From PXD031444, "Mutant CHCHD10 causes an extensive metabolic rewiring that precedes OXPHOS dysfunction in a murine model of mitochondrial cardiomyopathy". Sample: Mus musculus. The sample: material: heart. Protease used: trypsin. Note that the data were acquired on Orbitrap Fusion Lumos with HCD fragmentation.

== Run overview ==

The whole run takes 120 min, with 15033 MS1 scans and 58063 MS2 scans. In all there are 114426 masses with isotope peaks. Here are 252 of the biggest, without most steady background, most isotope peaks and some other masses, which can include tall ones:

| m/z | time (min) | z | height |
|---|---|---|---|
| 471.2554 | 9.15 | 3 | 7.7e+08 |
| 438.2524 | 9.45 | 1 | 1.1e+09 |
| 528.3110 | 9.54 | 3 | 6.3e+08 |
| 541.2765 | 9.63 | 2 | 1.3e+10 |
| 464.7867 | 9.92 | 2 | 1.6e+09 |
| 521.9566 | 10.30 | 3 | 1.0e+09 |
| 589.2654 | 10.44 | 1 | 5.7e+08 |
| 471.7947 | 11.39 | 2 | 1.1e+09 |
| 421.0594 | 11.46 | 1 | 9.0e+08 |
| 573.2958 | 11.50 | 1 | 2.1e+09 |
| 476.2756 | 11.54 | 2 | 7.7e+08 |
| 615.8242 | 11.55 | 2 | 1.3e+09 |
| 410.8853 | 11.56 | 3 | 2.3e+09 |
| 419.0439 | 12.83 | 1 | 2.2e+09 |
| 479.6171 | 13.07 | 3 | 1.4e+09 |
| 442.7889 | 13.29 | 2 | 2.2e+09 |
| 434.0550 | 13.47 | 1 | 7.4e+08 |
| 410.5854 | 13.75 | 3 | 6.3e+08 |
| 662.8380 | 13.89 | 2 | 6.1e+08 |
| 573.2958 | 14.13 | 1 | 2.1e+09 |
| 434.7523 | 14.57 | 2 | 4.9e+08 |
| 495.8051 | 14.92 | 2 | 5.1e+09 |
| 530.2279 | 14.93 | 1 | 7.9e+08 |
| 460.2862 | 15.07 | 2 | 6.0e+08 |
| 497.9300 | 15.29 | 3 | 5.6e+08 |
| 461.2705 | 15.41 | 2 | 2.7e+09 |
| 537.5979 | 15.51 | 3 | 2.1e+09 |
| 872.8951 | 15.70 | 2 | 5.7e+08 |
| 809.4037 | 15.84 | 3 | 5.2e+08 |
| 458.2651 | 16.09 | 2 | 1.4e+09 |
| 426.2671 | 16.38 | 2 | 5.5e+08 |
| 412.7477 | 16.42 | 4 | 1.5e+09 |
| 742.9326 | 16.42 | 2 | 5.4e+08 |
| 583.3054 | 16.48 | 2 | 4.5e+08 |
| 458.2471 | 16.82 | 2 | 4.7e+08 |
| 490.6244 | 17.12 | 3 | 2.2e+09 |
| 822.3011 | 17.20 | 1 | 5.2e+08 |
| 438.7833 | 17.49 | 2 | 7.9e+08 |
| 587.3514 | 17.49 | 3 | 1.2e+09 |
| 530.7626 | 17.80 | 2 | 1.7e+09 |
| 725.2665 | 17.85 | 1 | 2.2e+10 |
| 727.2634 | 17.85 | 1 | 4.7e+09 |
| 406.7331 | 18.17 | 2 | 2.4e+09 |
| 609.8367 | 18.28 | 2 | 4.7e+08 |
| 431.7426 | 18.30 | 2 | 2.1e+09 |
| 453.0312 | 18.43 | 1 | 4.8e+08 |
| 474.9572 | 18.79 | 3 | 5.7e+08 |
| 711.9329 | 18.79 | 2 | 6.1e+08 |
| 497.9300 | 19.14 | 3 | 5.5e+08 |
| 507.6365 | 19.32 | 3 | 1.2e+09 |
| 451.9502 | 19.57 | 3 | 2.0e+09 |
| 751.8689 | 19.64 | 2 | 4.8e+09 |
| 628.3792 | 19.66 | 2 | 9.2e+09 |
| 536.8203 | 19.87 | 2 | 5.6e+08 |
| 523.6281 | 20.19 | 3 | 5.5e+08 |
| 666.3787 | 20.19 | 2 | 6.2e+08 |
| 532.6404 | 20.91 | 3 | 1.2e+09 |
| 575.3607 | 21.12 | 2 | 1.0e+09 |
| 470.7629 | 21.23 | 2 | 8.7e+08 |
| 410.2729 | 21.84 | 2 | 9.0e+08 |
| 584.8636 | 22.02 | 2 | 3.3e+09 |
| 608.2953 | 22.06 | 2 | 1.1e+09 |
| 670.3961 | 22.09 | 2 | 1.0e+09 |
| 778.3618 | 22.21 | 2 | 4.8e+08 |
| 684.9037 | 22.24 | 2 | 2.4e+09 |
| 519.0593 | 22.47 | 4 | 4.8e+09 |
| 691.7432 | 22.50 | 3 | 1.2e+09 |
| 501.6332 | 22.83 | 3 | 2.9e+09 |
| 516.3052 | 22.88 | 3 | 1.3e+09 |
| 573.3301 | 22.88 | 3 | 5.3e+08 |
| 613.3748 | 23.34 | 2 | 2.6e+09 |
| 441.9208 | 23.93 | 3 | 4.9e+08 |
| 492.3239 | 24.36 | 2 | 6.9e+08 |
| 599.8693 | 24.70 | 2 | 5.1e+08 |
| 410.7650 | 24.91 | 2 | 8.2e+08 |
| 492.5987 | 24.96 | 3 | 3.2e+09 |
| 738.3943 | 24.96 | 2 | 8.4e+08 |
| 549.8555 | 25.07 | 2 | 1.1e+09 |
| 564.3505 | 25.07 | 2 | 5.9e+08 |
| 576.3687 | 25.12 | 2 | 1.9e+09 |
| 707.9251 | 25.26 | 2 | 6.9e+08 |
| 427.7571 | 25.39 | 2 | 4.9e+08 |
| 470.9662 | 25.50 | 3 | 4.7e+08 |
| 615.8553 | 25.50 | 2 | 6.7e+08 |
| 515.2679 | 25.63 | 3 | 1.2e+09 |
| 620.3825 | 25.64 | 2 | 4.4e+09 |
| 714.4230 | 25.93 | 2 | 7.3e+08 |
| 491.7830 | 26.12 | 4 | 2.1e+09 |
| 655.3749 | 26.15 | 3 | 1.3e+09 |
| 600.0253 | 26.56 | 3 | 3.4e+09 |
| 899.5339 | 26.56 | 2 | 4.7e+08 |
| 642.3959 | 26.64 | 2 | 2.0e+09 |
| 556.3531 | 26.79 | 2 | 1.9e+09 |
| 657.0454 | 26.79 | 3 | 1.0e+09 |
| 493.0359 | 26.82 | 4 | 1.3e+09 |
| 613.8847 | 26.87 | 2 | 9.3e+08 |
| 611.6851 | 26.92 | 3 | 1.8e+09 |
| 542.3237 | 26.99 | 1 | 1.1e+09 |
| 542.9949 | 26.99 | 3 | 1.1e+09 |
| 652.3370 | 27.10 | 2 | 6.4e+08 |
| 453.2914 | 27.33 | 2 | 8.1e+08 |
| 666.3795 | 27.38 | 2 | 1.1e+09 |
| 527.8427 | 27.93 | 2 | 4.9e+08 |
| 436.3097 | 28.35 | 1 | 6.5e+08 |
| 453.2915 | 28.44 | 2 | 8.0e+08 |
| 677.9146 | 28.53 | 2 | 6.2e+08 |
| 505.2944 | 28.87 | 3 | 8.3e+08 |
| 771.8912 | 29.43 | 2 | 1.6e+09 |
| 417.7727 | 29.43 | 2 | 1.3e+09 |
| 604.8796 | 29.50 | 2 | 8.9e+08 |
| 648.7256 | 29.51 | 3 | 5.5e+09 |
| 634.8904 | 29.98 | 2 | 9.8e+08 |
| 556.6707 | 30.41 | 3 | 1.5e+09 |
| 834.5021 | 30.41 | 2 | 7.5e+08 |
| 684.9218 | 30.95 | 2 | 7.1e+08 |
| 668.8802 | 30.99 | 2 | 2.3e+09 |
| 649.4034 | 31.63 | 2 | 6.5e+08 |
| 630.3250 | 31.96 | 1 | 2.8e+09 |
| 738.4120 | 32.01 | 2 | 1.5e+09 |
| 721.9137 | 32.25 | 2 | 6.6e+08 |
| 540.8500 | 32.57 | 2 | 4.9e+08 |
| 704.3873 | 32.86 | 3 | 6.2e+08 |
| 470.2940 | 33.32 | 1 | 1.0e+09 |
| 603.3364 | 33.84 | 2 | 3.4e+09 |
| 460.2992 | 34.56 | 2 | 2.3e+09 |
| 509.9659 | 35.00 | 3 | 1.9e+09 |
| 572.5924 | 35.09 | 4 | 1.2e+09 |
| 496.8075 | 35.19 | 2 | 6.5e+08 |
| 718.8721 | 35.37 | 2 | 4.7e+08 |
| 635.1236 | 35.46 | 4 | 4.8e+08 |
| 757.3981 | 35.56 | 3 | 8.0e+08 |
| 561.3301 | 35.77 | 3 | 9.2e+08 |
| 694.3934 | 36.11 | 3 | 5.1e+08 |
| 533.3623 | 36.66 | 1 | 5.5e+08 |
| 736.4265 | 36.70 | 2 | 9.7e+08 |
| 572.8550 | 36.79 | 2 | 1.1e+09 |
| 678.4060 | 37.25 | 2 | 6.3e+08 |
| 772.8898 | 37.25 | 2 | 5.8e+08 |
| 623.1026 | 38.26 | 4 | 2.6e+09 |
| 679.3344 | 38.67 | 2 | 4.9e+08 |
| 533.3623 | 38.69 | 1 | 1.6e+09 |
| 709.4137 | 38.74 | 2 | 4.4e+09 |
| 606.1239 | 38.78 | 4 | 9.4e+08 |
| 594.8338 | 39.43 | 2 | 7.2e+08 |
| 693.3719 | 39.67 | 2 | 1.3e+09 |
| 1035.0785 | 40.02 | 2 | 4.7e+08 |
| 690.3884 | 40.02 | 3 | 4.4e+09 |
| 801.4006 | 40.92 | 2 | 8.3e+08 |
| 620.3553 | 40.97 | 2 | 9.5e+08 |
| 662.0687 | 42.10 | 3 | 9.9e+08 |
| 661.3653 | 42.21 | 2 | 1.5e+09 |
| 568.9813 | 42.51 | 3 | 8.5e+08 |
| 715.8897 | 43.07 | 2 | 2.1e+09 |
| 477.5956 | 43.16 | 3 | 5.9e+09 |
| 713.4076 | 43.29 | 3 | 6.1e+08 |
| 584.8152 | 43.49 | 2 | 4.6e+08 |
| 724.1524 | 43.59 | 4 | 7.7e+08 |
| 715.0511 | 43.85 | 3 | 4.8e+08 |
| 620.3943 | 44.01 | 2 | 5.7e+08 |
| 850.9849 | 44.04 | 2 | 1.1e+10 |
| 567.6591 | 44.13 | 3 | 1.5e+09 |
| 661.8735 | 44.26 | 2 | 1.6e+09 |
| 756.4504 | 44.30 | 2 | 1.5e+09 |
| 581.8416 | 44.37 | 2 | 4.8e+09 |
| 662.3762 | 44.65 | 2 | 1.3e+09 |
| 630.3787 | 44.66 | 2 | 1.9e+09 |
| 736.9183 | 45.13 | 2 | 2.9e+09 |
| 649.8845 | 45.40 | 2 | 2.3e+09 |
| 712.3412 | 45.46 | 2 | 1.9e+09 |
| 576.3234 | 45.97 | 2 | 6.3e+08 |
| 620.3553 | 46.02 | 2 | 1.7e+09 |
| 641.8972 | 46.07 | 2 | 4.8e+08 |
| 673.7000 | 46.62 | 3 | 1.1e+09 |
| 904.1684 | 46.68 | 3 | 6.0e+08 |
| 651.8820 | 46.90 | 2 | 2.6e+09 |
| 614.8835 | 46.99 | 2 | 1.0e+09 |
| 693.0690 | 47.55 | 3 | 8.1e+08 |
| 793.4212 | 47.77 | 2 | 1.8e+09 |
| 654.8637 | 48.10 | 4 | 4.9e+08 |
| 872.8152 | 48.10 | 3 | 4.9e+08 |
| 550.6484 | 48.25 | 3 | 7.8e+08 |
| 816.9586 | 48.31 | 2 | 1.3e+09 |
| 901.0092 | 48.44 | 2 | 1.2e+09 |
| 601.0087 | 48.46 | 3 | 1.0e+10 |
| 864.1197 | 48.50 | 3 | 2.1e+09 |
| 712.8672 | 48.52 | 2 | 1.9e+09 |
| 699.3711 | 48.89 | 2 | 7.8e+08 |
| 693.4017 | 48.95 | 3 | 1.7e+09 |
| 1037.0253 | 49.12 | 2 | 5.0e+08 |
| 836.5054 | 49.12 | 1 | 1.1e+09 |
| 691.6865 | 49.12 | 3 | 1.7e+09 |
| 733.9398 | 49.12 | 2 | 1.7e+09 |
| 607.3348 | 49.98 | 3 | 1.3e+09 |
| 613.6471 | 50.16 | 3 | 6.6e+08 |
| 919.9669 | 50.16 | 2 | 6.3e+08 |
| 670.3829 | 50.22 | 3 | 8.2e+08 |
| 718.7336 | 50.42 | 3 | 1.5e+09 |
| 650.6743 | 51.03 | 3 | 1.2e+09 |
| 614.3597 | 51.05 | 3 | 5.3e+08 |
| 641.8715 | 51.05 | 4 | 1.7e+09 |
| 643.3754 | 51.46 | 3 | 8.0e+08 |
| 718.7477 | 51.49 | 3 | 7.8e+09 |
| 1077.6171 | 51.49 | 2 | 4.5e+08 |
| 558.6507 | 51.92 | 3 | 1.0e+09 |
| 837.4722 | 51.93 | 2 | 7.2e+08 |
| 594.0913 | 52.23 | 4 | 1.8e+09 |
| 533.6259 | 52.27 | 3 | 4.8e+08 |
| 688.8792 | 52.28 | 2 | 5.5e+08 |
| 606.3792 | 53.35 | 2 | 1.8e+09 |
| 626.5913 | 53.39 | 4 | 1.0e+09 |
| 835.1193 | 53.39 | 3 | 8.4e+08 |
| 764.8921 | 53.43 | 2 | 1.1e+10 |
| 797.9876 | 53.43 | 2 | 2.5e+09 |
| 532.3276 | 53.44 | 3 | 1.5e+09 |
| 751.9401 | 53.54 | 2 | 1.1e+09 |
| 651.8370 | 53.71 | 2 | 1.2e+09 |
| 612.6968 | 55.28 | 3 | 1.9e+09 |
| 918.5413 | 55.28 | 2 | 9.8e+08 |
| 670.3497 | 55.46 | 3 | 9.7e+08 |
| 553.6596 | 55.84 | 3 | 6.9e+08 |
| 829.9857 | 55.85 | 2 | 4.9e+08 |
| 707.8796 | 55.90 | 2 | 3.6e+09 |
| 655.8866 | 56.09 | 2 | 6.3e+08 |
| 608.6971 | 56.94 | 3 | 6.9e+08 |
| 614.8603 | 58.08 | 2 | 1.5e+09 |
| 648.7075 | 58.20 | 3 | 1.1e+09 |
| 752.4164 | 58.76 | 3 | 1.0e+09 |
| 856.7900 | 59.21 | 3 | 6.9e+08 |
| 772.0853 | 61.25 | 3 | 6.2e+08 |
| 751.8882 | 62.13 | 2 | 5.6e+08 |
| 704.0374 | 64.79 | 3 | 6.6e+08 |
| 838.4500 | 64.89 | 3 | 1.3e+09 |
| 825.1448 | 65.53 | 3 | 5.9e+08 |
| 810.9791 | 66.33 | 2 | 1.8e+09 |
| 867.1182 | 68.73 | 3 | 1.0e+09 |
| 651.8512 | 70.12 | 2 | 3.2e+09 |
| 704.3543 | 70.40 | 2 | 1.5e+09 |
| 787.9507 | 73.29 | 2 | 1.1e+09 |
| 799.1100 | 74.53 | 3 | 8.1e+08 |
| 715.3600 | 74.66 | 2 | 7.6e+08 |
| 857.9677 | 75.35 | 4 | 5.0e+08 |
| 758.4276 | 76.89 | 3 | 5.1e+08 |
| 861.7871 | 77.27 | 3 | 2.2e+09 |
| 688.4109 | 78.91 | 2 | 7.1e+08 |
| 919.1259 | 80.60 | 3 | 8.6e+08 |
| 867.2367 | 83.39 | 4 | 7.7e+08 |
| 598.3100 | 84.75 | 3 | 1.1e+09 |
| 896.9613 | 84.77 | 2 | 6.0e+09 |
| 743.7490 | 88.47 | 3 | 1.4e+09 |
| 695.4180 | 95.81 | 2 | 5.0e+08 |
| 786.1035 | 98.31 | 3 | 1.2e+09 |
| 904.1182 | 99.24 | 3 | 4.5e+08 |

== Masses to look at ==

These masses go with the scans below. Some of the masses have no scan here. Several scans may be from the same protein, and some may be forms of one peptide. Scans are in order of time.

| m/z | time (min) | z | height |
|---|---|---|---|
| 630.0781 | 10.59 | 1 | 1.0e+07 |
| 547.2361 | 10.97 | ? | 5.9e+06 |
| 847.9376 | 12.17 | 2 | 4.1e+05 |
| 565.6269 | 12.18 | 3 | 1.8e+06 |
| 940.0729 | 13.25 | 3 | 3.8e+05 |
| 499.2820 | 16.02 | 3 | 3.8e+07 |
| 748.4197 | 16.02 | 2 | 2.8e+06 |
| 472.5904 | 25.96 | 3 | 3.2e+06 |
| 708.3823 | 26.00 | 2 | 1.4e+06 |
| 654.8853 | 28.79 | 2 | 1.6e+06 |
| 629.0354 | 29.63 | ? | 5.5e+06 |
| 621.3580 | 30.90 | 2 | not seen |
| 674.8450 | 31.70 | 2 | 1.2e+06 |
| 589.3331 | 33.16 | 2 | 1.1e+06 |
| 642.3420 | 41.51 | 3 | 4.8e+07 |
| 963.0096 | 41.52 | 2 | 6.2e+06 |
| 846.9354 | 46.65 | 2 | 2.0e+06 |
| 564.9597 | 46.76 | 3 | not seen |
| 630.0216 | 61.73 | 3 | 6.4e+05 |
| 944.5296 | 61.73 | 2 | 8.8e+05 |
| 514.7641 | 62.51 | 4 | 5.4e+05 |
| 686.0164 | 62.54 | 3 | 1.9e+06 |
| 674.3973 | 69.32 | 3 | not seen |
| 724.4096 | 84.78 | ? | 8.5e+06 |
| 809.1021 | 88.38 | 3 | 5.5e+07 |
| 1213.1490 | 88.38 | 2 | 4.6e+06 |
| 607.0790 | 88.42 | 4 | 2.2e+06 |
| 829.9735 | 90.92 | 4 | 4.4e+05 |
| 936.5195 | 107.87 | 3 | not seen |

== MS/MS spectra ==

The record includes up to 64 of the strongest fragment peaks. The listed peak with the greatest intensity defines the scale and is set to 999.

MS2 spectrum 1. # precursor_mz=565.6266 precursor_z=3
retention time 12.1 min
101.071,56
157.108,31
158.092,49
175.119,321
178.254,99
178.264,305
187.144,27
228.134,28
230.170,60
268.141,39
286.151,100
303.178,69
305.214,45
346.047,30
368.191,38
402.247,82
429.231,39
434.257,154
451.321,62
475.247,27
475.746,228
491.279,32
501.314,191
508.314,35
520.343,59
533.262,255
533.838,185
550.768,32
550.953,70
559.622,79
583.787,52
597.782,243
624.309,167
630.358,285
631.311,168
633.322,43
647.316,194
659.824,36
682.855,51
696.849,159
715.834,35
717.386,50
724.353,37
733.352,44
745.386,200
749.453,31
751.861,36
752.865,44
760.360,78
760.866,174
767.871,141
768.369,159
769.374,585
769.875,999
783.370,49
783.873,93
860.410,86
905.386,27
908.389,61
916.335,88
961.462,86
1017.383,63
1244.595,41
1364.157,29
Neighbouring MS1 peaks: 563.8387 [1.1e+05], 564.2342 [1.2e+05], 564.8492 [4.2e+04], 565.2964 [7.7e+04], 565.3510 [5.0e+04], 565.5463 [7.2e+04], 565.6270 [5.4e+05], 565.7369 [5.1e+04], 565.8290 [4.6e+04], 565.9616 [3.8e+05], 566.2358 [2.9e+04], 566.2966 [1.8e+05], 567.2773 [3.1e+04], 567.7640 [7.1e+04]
Identified fragments: 175.12 -> y1; 303.18 -> y2; 402.25 -> y3; 501.31 -> y4; 630.36 -> y5; 745.39 -> y6; 860.41 -> y7; 961.46 -> y8; 631.31 -> y11++; 434.26 -> b1; 491.28 -> b2; 475.75 -> b6++; 533.26 -> b7++; 597.78 -> b8++; 647.32 -> b9++; 696.85 -> b10++; 157.11 -> y1-H2O; 158.09 -> y1-NH3; 286.15 -> y2-NH3; 550.77 -> y9-NH3++; 1244.60 -> y11-NH3; 717.39 -> b4-NH3; 559.62 -> prec-H2O+++; 228.13 -> int. VQ; 101.07 -> imm. Q; 305.21 -> whole tag
Candidates:
1. [TMTpro]-EGSRTDDEVVQR (0.99)

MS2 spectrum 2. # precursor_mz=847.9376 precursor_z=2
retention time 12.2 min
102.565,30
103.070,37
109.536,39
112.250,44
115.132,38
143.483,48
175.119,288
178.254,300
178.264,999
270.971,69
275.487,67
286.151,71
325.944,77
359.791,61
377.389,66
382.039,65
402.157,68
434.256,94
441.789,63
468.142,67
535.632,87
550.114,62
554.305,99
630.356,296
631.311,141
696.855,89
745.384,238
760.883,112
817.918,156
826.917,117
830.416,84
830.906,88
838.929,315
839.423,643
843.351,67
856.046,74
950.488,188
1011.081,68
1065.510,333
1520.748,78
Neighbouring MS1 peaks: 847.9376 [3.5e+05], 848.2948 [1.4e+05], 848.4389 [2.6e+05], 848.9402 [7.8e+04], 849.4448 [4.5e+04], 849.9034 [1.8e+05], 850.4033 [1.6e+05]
The same neutral mass as scan 1, at another charge and at about the same time. Recurring here: that scan's b1, b10++, y1, y5, y6 and y11++.
Identified fragments: 175.12 -> y1; 630.36 -> y5; 745.38 -> y6; 631.31 -> y11++; 434.26 -> b1; 950.49 -> b6; 1065.51 -> b7; 696.86 -> b10++; 1520.75 -> b11; 760.88 -> b11++; 286.15 -> y2-NH3; 838.93 -> prec-H2O++; 839.42 -> prec-NH3++
Candidates:
1. [TMTpro]-EGSRTDDEVVQR (0.90)

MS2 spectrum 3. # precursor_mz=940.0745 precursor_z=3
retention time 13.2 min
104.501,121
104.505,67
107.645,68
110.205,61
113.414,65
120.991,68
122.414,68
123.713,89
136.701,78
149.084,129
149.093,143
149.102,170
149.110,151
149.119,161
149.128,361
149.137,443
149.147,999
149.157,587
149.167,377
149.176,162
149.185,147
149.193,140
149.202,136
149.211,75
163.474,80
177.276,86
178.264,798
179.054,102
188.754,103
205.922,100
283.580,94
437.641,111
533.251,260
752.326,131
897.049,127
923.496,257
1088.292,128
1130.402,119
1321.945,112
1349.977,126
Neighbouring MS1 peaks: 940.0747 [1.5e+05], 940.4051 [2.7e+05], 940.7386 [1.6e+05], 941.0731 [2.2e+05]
Identified fragments: no assignments
Candidates: no peptide assigned

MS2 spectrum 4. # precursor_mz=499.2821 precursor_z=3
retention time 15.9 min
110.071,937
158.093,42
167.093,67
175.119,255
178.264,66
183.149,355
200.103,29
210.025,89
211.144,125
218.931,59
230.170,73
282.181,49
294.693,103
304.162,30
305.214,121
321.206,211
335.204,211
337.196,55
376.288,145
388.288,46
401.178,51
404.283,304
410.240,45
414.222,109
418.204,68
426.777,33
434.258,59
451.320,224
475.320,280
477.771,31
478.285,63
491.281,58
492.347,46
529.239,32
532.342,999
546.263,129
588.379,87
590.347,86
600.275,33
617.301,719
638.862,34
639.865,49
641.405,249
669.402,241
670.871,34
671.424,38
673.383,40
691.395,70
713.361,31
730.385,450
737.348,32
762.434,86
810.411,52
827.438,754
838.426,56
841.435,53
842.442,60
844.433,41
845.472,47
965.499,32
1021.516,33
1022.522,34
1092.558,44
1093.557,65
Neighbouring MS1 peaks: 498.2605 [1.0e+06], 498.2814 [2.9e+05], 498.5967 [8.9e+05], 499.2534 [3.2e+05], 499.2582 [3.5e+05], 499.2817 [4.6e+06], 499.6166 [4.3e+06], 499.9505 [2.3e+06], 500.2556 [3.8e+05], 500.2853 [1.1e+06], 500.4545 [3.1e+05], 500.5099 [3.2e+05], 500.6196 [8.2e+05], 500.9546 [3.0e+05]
Identified fragments: 175.12 -> y1; 304.16 -> y2; 418.20 -> y3; 546.26 -> y4; 617.30 -> y5; 730.39 -> y6; 827.44 -> y7; 414.22 -> y7++; 1021.52 -> y9; 1092.56 -> y10; 404.28 -> b1; 475.32 -> b2; 532.34 -> b3; 669.40 -> b4; 335.20 -> b4++; 158.09 -> y1-NH3; 401.18 -> y3-NH3; 529.24 -> y4-NH3; 600.28 -> y5-NH3; 713.36 -> y6-NH3; 810.41 -> y7-NH3; 376.29 -> a1; 641.41 -> a4; 183.15 -> int. PL-CO; 200.10 -> int. AQ; 211.14 -> int. PL; 282.18 -> int. PLA; 410.24 -> int. PLAQ; 110.07 -> imm. H; 305.21 -> whole tag; 1022.52 -> y9 isotope
Candidates:
1. [TMTpro]-VAGHPLAQNER (0.99)

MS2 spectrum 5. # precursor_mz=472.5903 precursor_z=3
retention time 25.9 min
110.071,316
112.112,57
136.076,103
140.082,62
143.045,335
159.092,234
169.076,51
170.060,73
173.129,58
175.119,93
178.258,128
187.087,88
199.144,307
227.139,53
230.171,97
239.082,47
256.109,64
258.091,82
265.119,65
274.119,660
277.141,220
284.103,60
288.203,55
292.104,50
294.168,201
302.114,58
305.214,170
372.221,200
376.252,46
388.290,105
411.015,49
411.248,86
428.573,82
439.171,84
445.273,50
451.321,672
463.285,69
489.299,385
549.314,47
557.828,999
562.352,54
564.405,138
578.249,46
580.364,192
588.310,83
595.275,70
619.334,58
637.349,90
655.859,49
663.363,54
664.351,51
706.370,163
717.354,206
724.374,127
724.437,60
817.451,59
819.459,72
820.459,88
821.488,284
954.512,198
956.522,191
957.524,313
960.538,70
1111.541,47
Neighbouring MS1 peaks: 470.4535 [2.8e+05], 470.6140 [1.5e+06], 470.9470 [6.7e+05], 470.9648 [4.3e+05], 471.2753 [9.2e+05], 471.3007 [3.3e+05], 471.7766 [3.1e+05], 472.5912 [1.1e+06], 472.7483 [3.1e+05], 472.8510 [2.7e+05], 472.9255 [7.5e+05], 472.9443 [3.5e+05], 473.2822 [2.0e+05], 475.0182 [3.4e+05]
Identified fragments: 451.32 -> y1; 564.41 -> y2; 724.44 -> y3; 821.49 -> y4; 411.25 -> y4++; 489.30 -> y5++; 557.83 -> y6++; 372.22 -> y6+++; 302.11 -> b2; 439.17 -> b3; 595.28 -> b4; 549.31 -> y6-NH3++; 284.10 -> b2-H2O; 578.25 -> b4-NH3; 274.12 -> a2; 258.09 -> int. PC[Carbamidomethyl]; 294.17 -> int. HR; 110.07 -> imm. H; 159.09 -> imm. W; 305.21 -> whole tag
Candidates:
1. DWHRPC[Carbamidomethyl]LK[TMTpro] (0.99)

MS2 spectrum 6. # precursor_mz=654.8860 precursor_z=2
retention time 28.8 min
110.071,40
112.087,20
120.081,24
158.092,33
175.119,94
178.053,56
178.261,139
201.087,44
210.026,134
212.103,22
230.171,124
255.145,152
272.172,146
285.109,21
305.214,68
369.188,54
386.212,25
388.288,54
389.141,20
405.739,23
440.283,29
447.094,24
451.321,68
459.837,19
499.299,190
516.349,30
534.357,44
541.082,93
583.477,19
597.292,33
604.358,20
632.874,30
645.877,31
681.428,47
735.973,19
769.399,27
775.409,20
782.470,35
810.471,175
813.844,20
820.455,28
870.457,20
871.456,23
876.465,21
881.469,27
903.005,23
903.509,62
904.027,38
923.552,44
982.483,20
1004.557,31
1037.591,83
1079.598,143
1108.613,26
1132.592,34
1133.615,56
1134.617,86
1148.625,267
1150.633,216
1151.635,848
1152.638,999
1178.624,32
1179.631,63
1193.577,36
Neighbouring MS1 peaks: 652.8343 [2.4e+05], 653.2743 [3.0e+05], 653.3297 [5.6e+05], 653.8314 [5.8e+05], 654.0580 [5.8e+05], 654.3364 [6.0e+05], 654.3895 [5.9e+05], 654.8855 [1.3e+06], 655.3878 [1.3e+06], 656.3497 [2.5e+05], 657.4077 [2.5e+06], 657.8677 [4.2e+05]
Identified fragments: 175.12 -> y1; 272.17 -> y2; 386.21 -> y3; 499.30 -> y4; 775.41 -> y6; 876.47 -> y7; 534.36 -> b2; 681.43 -> b3; 810.47 -> b4; 405.74 -> b4++; 923.55 -> b5; 1037.59 -> b6; 158.09 -> y1-NH3; 255.15 -> y2-NH3; 369.19 -> y3-NH3; 516.35 -> b2-H2O; 782.47 -> a4; 645.88 -> prec-H2O++; 112.09 -> imm. R-NH3; 120.08 -> imm. F; 305.21 -> whole tag
Candidates:
1. K[TMTpro]TFEINPR (0.85)
2. [TMTpro]-KTFEINPR (0.10)
Localization is not certain.

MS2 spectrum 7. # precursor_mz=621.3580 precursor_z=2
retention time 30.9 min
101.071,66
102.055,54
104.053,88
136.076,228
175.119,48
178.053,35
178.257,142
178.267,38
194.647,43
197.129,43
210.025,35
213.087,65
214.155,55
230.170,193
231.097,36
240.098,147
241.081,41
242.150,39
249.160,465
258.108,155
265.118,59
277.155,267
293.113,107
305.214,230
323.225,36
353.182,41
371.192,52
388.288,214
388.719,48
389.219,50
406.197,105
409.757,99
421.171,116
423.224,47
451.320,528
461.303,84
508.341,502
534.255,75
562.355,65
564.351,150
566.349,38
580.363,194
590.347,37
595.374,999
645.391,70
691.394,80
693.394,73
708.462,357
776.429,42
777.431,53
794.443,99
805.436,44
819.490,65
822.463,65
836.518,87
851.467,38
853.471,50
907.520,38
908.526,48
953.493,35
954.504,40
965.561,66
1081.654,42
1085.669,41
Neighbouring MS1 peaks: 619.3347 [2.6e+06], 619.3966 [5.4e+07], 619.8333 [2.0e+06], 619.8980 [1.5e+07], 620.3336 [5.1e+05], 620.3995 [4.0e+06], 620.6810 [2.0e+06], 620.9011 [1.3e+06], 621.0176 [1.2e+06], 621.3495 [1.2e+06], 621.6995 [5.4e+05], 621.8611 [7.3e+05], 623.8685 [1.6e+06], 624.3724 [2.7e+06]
Identified fragments: 451.32 -> y1; 508.34 -> y2; 595.37 -> y3; 708.46 -> y4; 836.52 -> y5; 965.56 -> y6; 277.16 -> b2; 406.20 -> b3; 534.26 -> b4; 819.49 -> y5-NH3; 409.76 -> y5-H2O++; 249.16 -> a2; 214.16 -> int. QL-CO; 240.10 -> int. EQ-H2O; 242.15 -> int. QL; 258.11 -> int. EQ; 265.12 -> int. YE-CO; 293.11 -> int. YE; 353.18 -> int. EQL-H2O; 371.19 -> int. EQL; 421.17 -> int. YEQ; 101.07 -> imm. Q; 102.06 -> imm. E; 136.08 -> imm. Y; 305.21 -> whole tag
Candidates:
1. LYEQLSGK[TMTpro] (0.99)

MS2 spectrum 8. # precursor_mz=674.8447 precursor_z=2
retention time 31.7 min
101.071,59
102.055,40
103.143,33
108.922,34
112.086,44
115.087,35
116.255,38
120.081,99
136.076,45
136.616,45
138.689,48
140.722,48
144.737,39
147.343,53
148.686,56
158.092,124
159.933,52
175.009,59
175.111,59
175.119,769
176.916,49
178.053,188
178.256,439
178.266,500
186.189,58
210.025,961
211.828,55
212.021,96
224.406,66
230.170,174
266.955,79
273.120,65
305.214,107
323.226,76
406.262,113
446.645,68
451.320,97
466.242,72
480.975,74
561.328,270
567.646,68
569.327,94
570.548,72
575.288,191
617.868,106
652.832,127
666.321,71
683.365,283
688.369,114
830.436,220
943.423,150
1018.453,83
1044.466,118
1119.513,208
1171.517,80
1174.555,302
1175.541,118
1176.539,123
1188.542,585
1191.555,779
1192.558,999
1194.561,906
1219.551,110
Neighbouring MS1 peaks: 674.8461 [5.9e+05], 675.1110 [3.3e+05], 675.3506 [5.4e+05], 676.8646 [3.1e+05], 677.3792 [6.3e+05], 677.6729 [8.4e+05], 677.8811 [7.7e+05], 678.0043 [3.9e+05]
Identified fragments: 175.12 -> y1; 666.32 -> y5; 943.42 -> y7; 406.26 -> b1; 569.33 -> b2; 683.37 -> b3; 830.44 -> b4; 1174.56 -> b7; 158.09 -> y1-NH3; 273.12 -> y2-NH3; 101.07 -> imm. Q; 112.09 -> imm. R-NH3; 120.08 -> imm. F; 136.08 -> imm. Y; 305.21 -> whole tag
Candidates:
1. [TMTpro]-TYNFTQDR (0.95)

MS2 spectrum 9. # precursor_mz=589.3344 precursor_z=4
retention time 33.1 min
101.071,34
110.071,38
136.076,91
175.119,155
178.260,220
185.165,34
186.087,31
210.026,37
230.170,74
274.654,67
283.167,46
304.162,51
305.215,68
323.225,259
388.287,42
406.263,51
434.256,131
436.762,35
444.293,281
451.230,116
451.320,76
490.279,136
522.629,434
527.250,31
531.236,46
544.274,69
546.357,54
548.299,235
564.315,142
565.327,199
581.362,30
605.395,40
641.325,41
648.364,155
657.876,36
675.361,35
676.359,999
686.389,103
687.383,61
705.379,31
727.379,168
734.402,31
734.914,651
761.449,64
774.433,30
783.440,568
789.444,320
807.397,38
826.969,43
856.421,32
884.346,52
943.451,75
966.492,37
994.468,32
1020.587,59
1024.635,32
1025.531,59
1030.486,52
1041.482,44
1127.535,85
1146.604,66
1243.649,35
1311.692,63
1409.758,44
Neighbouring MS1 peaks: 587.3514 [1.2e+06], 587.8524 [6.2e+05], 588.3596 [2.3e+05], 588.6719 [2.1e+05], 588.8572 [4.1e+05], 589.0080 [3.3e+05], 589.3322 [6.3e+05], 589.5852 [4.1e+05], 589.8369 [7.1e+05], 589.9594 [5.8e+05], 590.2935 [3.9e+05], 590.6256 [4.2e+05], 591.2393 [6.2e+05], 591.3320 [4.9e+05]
Identified fragments: no assignments
Candidates: unidentified

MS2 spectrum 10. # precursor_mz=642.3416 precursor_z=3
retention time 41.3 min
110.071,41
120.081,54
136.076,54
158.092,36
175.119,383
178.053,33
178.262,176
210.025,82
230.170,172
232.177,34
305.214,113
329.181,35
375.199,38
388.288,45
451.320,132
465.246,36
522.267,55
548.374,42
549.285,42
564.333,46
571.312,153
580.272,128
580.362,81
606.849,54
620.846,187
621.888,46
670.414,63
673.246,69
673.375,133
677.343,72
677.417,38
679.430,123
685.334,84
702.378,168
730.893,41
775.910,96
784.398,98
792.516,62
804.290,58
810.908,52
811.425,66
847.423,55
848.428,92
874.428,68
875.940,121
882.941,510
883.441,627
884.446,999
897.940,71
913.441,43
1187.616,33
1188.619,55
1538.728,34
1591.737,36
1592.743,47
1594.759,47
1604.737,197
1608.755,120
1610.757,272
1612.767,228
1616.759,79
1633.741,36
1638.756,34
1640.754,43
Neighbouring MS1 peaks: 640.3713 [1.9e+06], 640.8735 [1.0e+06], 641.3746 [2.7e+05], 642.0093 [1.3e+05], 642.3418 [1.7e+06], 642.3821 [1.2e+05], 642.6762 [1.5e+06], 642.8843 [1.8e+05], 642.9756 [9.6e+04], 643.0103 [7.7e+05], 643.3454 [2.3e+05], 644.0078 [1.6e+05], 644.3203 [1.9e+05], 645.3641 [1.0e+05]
Identified fragments: 175.12 -> y1; 375.20 -> y3; 522.27 -> y4; 685.33 -> y5; 784.40 -> y6; 913.44 -> y7; 673.38 -> y8++; 730.89 -> y9++; 465.25 -> b1; 580.27 -> b2; 571.31 -> b4++; 620.85 -> b5++; 702.38 -> b6++; 775.91 -> b7++; 811.43 -> b8++; 158.09 -> y1-NH3; 120.08 -> imm. F; 136.08 -> imm. Y; 305.21 -> whole tag
Candidates:
1. [TMTpro]-C[Carbamidomethyl]DK[TMTpro]EVYFAER (0.99)

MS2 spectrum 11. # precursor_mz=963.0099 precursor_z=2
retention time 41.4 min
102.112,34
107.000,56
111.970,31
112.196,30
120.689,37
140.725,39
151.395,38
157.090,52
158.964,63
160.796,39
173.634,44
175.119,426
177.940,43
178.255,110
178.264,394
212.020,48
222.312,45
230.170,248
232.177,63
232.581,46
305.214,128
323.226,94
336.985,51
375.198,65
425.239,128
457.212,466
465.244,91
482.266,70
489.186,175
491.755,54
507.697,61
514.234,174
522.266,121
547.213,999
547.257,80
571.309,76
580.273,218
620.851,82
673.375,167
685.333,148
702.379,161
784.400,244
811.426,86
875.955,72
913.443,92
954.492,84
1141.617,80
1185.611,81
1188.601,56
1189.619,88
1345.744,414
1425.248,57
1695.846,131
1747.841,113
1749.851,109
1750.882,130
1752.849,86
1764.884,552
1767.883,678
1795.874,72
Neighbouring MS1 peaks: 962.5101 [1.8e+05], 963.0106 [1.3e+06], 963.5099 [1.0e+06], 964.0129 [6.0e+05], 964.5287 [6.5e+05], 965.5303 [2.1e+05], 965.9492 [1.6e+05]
The same neutral mass as scan 10, at another charge and at about the same time. The peaks in common include that scan's b8++, y1, y3, y4, y5, y6, y7 and y8++.
Identified fragments: 175.12 -> y1; 375.20 -> y3; 522.27 -> y4; 685.33 -> y5; 784.40 -> y6; 913.44 -> y7; 1345.74 -> y8; 673.38 -> y8++; 465.24 -> b1; 580.27 -> b2; 1141.62 -> b4; 620.85 -> b5++; 702.38 -> b6++; 811.43 -> b8++; 1750.88 -> b9; 875.96 -> b9++; 954.49 -> prec-NH3++; 305.21 -> whole tag
Candidates:
1. [TMTpro]-C[Carbamidomethyl]DK[TMTpro]EVYFAER (0.99)

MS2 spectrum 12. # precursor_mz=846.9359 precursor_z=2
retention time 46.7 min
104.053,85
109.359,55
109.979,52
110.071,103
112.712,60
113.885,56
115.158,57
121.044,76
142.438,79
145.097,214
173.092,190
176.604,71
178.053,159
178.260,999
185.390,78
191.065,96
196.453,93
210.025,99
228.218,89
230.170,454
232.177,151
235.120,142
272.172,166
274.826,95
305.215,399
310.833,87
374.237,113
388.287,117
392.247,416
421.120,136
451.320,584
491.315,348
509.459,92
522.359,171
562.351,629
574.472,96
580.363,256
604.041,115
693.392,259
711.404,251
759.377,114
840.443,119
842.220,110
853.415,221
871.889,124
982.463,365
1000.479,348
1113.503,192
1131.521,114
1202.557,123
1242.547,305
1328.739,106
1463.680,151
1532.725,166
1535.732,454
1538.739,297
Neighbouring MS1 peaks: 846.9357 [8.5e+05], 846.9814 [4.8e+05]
Identified fragments: 451.32 -> y1; 580.36 -> y2; 711.40 -> y3; 840.44 -> y4; 1000.48 -> y5; 1131.52 -> y6; 1202.56 -> y7; 392.25 -> b1; 491.32 -> b2; 562.35 -> b3; 693.39 -> b4; 853.42 -> b5; 982.46 -> b6; 1113.50 -> b7; 1242.55 -> b8; 421.12 -> int. MC[Carbamidomethyl]E; 104.05 -> imm. M; 305.22 -> whole tag
Candidates:
1. [TMTpro]-SVAMC[Carbamidomethyl]EMEK[TMTpro] (0.99)

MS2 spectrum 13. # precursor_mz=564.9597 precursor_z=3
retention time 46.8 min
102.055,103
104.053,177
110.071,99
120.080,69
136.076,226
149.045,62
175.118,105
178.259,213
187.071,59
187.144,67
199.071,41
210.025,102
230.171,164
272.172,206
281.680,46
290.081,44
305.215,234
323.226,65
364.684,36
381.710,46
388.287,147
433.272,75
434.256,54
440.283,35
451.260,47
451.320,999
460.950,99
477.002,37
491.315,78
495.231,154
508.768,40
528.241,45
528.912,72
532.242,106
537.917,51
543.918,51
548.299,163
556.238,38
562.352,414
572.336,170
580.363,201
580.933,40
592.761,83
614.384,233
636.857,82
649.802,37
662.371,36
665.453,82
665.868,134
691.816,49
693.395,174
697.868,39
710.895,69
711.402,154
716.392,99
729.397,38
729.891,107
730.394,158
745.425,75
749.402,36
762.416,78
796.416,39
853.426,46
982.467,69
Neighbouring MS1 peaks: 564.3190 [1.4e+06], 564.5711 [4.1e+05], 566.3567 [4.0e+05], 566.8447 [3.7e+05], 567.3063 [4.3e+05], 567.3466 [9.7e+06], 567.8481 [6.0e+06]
The same neutral mass as scan 12, at another charge and at about the same time. Recurring here: scan 12's b2, b3, b4, b5, b6, y1, y2 and y3.
Identified fragments: 451.32 -> y1; 580.36 -> y2; 711.40 -> y3; 491.32 -> b2; 562.35 -> b3; 693.40 -> b4; 853.43 -> b5; 982.47 -> b6; 281.68 -> y2-H2O++; 102.06 -> imm. E; 104.05 -> imm. M; 305.22 -> whole tag
Candidates:
1. [TMTpro]-SVAMC[Carbamidomethyl]EMEK[TMTpro] (0.99)

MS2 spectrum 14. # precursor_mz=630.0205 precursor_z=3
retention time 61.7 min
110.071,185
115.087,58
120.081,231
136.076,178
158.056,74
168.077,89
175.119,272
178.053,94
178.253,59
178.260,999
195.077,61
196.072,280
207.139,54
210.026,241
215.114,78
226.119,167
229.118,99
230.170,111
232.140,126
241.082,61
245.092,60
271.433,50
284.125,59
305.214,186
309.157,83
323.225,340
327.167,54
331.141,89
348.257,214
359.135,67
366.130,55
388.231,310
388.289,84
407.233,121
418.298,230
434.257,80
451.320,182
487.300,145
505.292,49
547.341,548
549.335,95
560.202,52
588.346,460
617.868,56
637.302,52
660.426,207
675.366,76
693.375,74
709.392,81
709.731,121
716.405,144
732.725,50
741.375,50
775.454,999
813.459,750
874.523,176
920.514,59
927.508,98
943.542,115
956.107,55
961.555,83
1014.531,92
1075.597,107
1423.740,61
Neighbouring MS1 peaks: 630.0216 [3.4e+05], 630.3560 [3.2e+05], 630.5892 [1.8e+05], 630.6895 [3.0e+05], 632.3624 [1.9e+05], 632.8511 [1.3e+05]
Identified fragments: 175.12 -> y1; 232.14 -> y2; 388.23 -> y4; 487.30 -> y5; 588.35 -> y6; 716.41 -> y7; 813.46 -> y8; 407.23 -> y8++; 927.51 -> y9; 1014.53 -> y10; 418.30 -> b1; 547.34 -> b2; 660.43 -> b3; 775.45 -> b4; 874.52 -> b5; 961.56 -> b6; 1075.60 -> b7; 215.11 -> y2-NH3; 943.54 -> b6-H2O; 226.12 -> int. PQ; 229.12 -> int. ID; 309.16 -> int. PQT-H2O; 327.17 -> int. PQT; 305.21 -> whole tag
Candidates:
1. [TMTpro]-LEIDVSNPQTVGVGR (0.99)

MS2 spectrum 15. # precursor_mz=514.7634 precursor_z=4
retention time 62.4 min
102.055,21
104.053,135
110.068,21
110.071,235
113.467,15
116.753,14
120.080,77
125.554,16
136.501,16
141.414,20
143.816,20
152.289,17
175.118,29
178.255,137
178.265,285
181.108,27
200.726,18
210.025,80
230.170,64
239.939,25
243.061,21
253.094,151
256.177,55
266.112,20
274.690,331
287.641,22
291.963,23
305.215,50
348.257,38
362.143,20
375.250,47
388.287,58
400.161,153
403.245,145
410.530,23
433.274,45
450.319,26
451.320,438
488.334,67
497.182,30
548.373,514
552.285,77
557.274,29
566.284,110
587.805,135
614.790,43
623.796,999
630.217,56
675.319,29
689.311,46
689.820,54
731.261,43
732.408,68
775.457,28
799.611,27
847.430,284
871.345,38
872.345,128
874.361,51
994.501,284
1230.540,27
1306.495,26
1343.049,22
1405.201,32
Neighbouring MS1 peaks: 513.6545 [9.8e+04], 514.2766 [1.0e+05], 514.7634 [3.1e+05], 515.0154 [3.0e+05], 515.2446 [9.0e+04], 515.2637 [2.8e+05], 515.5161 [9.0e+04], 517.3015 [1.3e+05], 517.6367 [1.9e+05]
Identified fragments: 451.32 -> y1; 548.37 -> y2; 274.69 -> y2++; 256.18 -> b2; 403.25 -> b3; 732.41 -> b6; 847.43 -> b7; 994.50 -> b8; 566.28 -> b9++; 623.80 -> b10++; 689.31 -> b11++; 120.08 -> b2-NH3++; 557.27 -> b9-H2O++; 614.79 -> b10-H2O++; 375.25 -> a3; 253.09 -> int. HD; 400.16 -> int. DFH; 104.05 -> imm. M; 110.07 -> imm. H; 305.22 -> whole tag; 689.82 -> b11++ isotope
Candidates:
1. RVFITDDFHDMMPK[TMTpro] (0.99)

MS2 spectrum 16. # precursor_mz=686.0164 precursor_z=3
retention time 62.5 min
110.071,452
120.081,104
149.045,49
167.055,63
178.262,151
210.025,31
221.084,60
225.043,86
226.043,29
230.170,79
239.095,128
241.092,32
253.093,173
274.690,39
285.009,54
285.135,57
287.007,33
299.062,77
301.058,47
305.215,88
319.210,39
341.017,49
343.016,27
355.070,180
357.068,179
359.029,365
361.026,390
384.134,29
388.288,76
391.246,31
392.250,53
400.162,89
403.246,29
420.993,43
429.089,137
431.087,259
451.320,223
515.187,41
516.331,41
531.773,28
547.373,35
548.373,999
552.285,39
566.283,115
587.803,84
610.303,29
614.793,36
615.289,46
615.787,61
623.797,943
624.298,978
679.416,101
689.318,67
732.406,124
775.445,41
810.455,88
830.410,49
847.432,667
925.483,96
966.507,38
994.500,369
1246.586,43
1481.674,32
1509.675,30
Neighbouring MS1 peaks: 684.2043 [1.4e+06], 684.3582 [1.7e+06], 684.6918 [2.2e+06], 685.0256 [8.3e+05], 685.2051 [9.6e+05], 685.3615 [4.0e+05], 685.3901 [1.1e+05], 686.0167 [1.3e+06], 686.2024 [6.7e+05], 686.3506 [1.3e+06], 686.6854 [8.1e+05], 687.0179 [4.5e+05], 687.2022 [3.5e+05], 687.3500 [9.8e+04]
The same neutral mass as scan 15, at another charge and at about the same time. The peaks in common include scan 15's b7, b8, b9++, b10++, b11++, y1, y2 and y2++.
Identified fragments: 451.32 -> y1; 548.37 -> y2; 274.69 -> y2++; 679.42 -> y3; 810.46 -> y4; 925.48 -> y5; 531.77 -> y6++; 403.25 -> b3; 516.33 -> b4; 732.41 -> b6; 847.43 -> b7; 994.50 -> b8; 566.28 -> b9++; 1246.59 -> b10; 623.80 -> b10++; 689.32 -> b11++; 120.08 -> b2-NH3++; 830.41 -> b7-NH3; 614.79 -> b10-H2O++; 615.29 -> b10-NH3++; 966.51 -> a8; 253.09 -> int. HD; 285.14 -> int. FH; 384.13 -> int. HDM; 400.16 -> int. DFH; 515.19 -> int. DDFH; 110.07 -> imm. H; 305.22 -> whole tag; 615.79 -> b10-NH3++ isotope; 624.30 -> b10++ isotope
Candidates:
1. RVFITDDFHDMMPK[TMTpro] (0.99)

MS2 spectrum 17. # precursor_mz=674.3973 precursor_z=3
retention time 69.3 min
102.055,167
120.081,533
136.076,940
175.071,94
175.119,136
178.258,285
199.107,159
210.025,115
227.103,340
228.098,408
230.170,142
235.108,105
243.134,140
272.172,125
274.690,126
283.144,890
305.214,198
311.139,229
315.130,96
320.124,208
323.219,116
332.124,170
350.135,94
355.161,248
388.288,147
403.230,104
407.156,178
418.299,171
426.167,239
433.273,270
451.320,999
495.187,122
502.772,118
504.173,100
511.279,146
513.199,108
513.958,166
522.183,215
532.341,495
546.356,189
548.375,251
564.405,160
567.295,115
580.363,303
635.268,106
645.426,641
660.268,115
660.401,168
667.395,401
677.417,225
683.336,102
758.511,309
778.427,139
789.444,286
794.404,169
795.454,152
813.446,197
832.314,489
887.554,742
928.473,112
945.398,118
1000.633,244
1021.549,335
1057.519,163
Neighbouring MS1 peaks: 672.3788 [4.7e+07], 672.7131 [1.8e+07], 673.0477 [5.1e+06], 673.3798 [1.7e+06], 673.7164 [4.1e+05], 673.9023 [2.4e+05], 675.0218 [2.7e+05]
Identified fragments: 451.32 -> y1; 580.36 -> y2; 667.40 -> y3; 795.45 -> y4; 1021.55 -> y6; 511.28 -> y6++; 433.27 -> b1; 532.34 -> b2; 645.43 -> b3; 758.51 -> b4; 887.55 -> b5; 1000.63 -> b6; 778.43 -> y4-NH3; 355.16 -> int. PEQ; 102.06 -> imm. E; 305.21 -> whole tag
Candidates:
1. [TMTpro]-QVILELPEQSEK[TMTpro] (0.99)

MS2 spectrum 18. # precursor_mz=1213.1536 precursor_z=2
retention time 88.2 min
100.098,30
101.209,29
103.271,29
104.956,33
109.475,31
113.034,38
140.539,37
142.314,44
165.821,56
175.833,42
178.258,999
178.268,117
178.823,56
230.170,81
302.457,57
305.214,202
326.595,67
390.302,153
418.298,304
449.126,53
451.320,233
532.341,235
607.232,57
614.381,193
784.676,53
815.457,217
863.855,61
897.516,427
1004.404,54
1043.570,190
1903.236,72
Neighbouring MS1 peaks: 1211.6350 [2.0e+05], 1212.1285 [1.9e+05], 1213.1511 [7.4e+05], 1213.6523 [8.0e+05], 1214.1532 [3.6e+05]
Identified fragments: 451.32 -> y1; 614.38 -> y2; 897.52 -> y4; 418.30 -> b1; 532.34 -> b2; 815.46 -> b5; 1043.57 -> b7; 390.30 -> a1; 305.21 -> whole tag
Candidates:
1. [TMTpro]-INPADIDLENEPWYK[TMTpro] (0.99)

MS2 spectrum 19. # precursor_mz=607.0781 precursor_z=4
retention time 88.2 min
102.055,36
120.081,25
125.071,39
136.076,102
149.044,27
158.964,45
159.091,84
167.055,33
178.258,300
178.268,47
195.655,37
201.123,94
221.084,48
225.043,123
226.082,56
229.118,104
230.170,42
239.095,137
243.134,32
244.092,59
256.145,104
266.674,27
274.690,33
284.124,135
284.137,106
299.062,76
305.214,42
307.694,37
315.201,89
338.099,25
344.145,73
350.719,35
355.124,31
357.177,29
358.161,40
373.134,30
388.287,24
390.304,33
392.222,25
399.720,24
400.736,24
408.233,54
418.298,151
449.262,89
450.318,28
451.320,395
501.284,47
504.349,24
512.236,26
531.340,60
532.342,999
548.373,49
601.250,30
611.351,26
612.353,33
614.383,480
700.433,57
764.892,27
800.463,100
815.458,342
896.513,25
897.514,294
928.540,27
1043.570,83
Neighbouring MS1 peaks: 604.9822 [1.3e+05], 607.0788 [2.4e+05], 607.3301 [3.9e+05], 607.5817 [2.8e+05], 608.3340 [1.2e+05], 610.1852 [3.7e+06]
Same neutral mass as scan 18, at another charge and at about the same time. The peaks in common include that scan's b1, b2, b5, b7, y1, y2 and y4.
Identified fragments: 451.32 -> y1; 614.38 -> y2; 307.69 -> y2++; 800.46 -> y3; 400.74 -> y3++; 897.51 -> y4; 449.26 -> y4++; 418.30 -> b1; 532.34 -> b2; 700.43 -> b4; 815.46 -> b5; 928.54 -> b6; 1043.57 -> b7; 392.22 -> y3-NH3++; 390.30 -> a1; 504.35 -> a2; 201.12 -> int. DI-CO; 226.08 -> int. EN-H2O; 229.12 -> int. DI; 243.13 -> int. LE; 244.09 -> int. EN; 256.15 -> int. PW-CO; 284.12 -> int. PAD; 284.14 -> int. PW; 344.15 -> int. DID; 355.12 -> int. ENE-H2O; 357.18 -> int. LEN; 358.16 -> int. DLE; 373.13 -> int. ENE; 512.24 -> int. PADID; 102.06 -> imm. E; 136.08 -> imm. Y; 159.09 -> imm. W; 305.21 -> whole tag
Candidates:
1. [TMTpro]-INPADIDLENEPWYK[TMTpro] (0.99)

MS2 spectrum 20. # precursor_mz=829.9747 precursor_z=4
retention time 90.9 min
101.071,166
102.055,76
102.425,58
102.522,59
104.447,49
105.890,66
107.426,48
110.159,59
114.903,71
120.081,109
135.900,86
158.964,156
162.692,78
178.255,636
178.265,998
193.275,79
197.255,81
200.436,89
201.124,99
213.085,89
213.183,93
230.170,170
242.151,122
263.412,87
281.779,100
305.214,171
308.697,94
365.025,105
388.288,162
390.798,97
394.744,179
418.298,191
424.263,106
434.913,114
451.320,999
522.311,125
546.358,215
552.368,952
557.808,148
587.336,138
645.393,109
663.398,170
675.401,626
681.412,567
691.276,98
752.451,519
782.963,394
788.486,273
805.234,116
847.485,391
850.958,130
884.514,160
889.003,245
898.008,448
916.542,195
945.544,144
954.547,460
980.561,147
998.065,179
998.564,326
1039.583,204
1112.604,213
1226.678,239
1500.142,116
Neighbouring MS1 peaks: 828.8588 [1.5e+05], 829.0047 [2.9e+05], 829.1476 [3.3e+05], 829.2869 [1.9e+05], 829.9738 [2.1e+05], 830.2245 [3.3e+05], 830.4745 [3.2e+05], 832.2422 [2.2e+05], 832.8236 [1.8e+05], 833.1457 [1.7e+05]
Identified fragments: 451.32 -> y1; 552.37 -> y2; 681.41 -> y3; 752.45 -> y4; 980.56 -> y6; 418.30 -> b1; 546.36 -> b2; 675.40 -> b3; 788.49 -> b4; 916.54 -> b5; 782.96 -> b8++; 847.49 -> b9++; 898.01 -> b10++; 954.55 -> b11++; 998.07 -> b12++; 1226.68 -> b16++; 663.40 -> y3-H2O; 424.26 -> y5-H2O++; 889.00 -> b10-H2O++; 945.54 -> b11-H2O++; 1039.58 -> b13-H2O++; 201.12 -> int. LS; 242.15 -> int. LQ; 101.07 -> imm. Q; 102.06 -> imm. E; 305.21 -> whole tag; 998.56 -> b12++ isotope
Candidates:
1. [TMTpro]-IQELQSEK[TMTpro]ETLSTQLDLAETK[TMTpro] (0.99)

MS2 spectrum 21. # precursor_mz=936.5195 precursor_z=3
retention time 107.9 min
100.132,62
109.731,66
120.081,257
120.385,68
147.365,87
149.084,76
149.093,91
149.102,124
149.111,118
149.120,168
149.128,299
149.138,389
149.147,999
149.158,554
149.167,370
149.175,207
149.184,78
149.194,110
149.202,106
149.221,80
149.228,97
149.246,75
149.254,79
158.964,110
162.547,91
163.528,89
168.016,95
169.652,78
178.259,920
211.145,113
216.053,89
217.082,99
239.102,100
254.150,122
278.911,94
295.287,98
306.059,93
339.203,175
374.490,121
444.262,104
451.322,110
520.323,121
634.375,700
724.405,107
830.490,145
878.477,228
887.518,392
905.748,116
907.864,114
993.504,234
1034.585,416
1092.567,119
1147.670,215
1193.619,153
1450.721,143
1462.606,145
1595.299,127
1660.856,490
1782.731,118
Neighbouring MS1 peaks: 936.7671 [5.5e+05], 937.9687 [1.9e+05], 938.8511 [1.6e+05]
Identified fragments: 520.32 -> y4; 878.48 -> y7; 993.50 -> y8; 1092.57 -> y9; 1193.62 -> y10; 1450.72 -> y12; 1660.86 -> y14; 634.38 -> b3; 830.49 -> b5; 887.52 -> b6; 1034.59 -> b7; 1147.67 -> b8; 254.15 -> int. PVG; 339.20 -> int. PIQ; 120.08 -> imm. F
Candidates:
1. [TMTpro]-DTLPVGFIPIQETVDTQEVVFR (0.90)

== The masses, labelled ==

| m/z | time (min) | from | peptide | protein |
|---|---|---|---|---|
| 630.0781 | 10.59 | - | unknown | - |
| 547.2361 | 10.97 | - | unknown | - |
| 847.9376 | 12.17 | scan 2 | [TMTpro]-EGSRTDDEVVQR | Hsp90b1 |
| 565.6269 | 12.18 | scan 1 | [TMTpro]-EGSRTDDEVVQR | Hsp90b1 |
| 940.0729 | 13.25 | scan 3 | unknown | - |
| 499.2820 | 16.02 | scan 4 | [TMTpro]-VAGHPLAQNER | Snx3 |
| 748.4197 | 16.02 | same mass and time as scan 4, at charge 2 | [TMTpro]-VAGHPLAQNER | Snx3 |
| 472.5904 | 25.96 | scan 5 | DWHRPC[Carbamidomethyl]LK[TMTpro] | Crip1 |
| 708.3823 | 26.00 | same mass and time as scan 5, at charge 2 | DWHRPC[Carbamidomethyl]LK[TMTpro] | Crip1 |
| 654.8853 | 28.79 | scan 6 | K[TMTpro]TFEINPR (site uncertain) | Hsp90b1 |
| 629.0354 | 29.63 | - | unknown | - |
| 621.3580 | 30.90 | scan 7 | LYEQLSGK[TMTpro] | Pebp1 |
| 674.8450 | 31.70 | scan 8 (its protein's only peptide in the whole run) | [TMTpro]-TYNFTQDR | Mtrf1 (rests on one peptide) |
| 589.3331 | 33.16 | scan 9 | unknown | - |
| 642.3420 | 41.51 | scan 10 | [TMTpro]-C[Carbamidomethyl]DK[TMTpro]EVYFAER | Crip1 |
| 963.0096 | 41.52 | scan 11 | [TMTpro]-C[Carbamidomethyl]DK[TMTpro]EVYFAER | Crip1 |
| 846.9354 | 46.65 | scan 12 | [TMTpro]-SVAMC[Carbamidomethyl]EMEK[TMTpro] | Rock1 |
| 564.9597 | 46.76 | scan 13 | [TMTpro]-SVAMC[Carbamidomethyl]EMEK[TMTpro] | Rock1 |
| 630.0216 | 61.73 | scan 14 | [TMTpro]-LEIDVSNPQTVGVGR | Snx3 |
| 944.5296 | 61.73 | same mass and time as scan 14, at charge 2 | [TMTpro]-LEIDVSNPQTVGVGR | Snx3 |
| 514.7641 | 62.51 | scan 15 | RVFITDDFHDMMPK[TMTpro] | Hsp90b1 |
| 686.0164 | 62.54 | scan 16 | RVFITDDFHDMMPK[TMTpro] | Hsp90b1 |
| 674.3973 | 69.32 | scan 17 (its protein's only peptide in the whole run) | [TMTpro]-QVILELPEQSEK[TMTpro] | Def8 (rests on one peptide) |
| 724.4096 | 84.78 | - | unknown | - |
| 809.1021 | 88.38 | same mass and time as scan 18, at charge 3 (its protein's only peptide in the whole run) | [TMTpro]-INPADIDLENEPWYK[TMTpro] | Sorbs2 (or a close relative) (rests on one peptide) |
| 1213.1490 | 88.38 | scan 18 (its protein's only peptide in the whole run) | [TMTpro]-INPADIDLENEPWYK[TMTpro] | Sorbs2 (or a close relative) (rests on one peptide) |
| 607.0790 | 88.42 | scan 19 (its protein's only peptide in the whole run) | [TMTpro]-INPADIDLENEPWYK[TMTpro] | Sorbs2 (or a close relative) (rests on one peptide) |
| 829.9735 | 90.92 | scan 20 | [TMTpro]-IQELQSEK[TMTpro]ETLSTQLDLAETK[TMTpro] | Rock1 |
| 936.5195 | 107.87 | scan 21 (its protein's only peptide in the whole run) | [TMTpro]-DTLPVGFIPIQETVDTQEVVFR | Mvb12b (rests on one peptide) |

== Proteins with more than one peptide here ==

- Scans 1, 2, 6, 15 and 16: 3 peptides of Endoplasmin (Hsp90b1, P08113). These scans cover residues 40-51, 415-428 and 683-690 of its 802 residues.
- Scans 4 and 14: 2 peptides of Sorting nexin-3 (Snx3, O70492). These scans cover residues 29-43 and 129-139 of its 162 residues.
- Scans 5, 10 and 11: 2 peptides of Cysteine-rich protein 1 (Crip1, P63254). These scans cover residues 7-16 and 23-30 of its 77 residues.
- Scans 12, 13 and 20: 2 peptides of Rho-associated protein kinase 1 (Rock1, P70335). These scans cover residues 710-718 and 878-898 of its 1354 residues.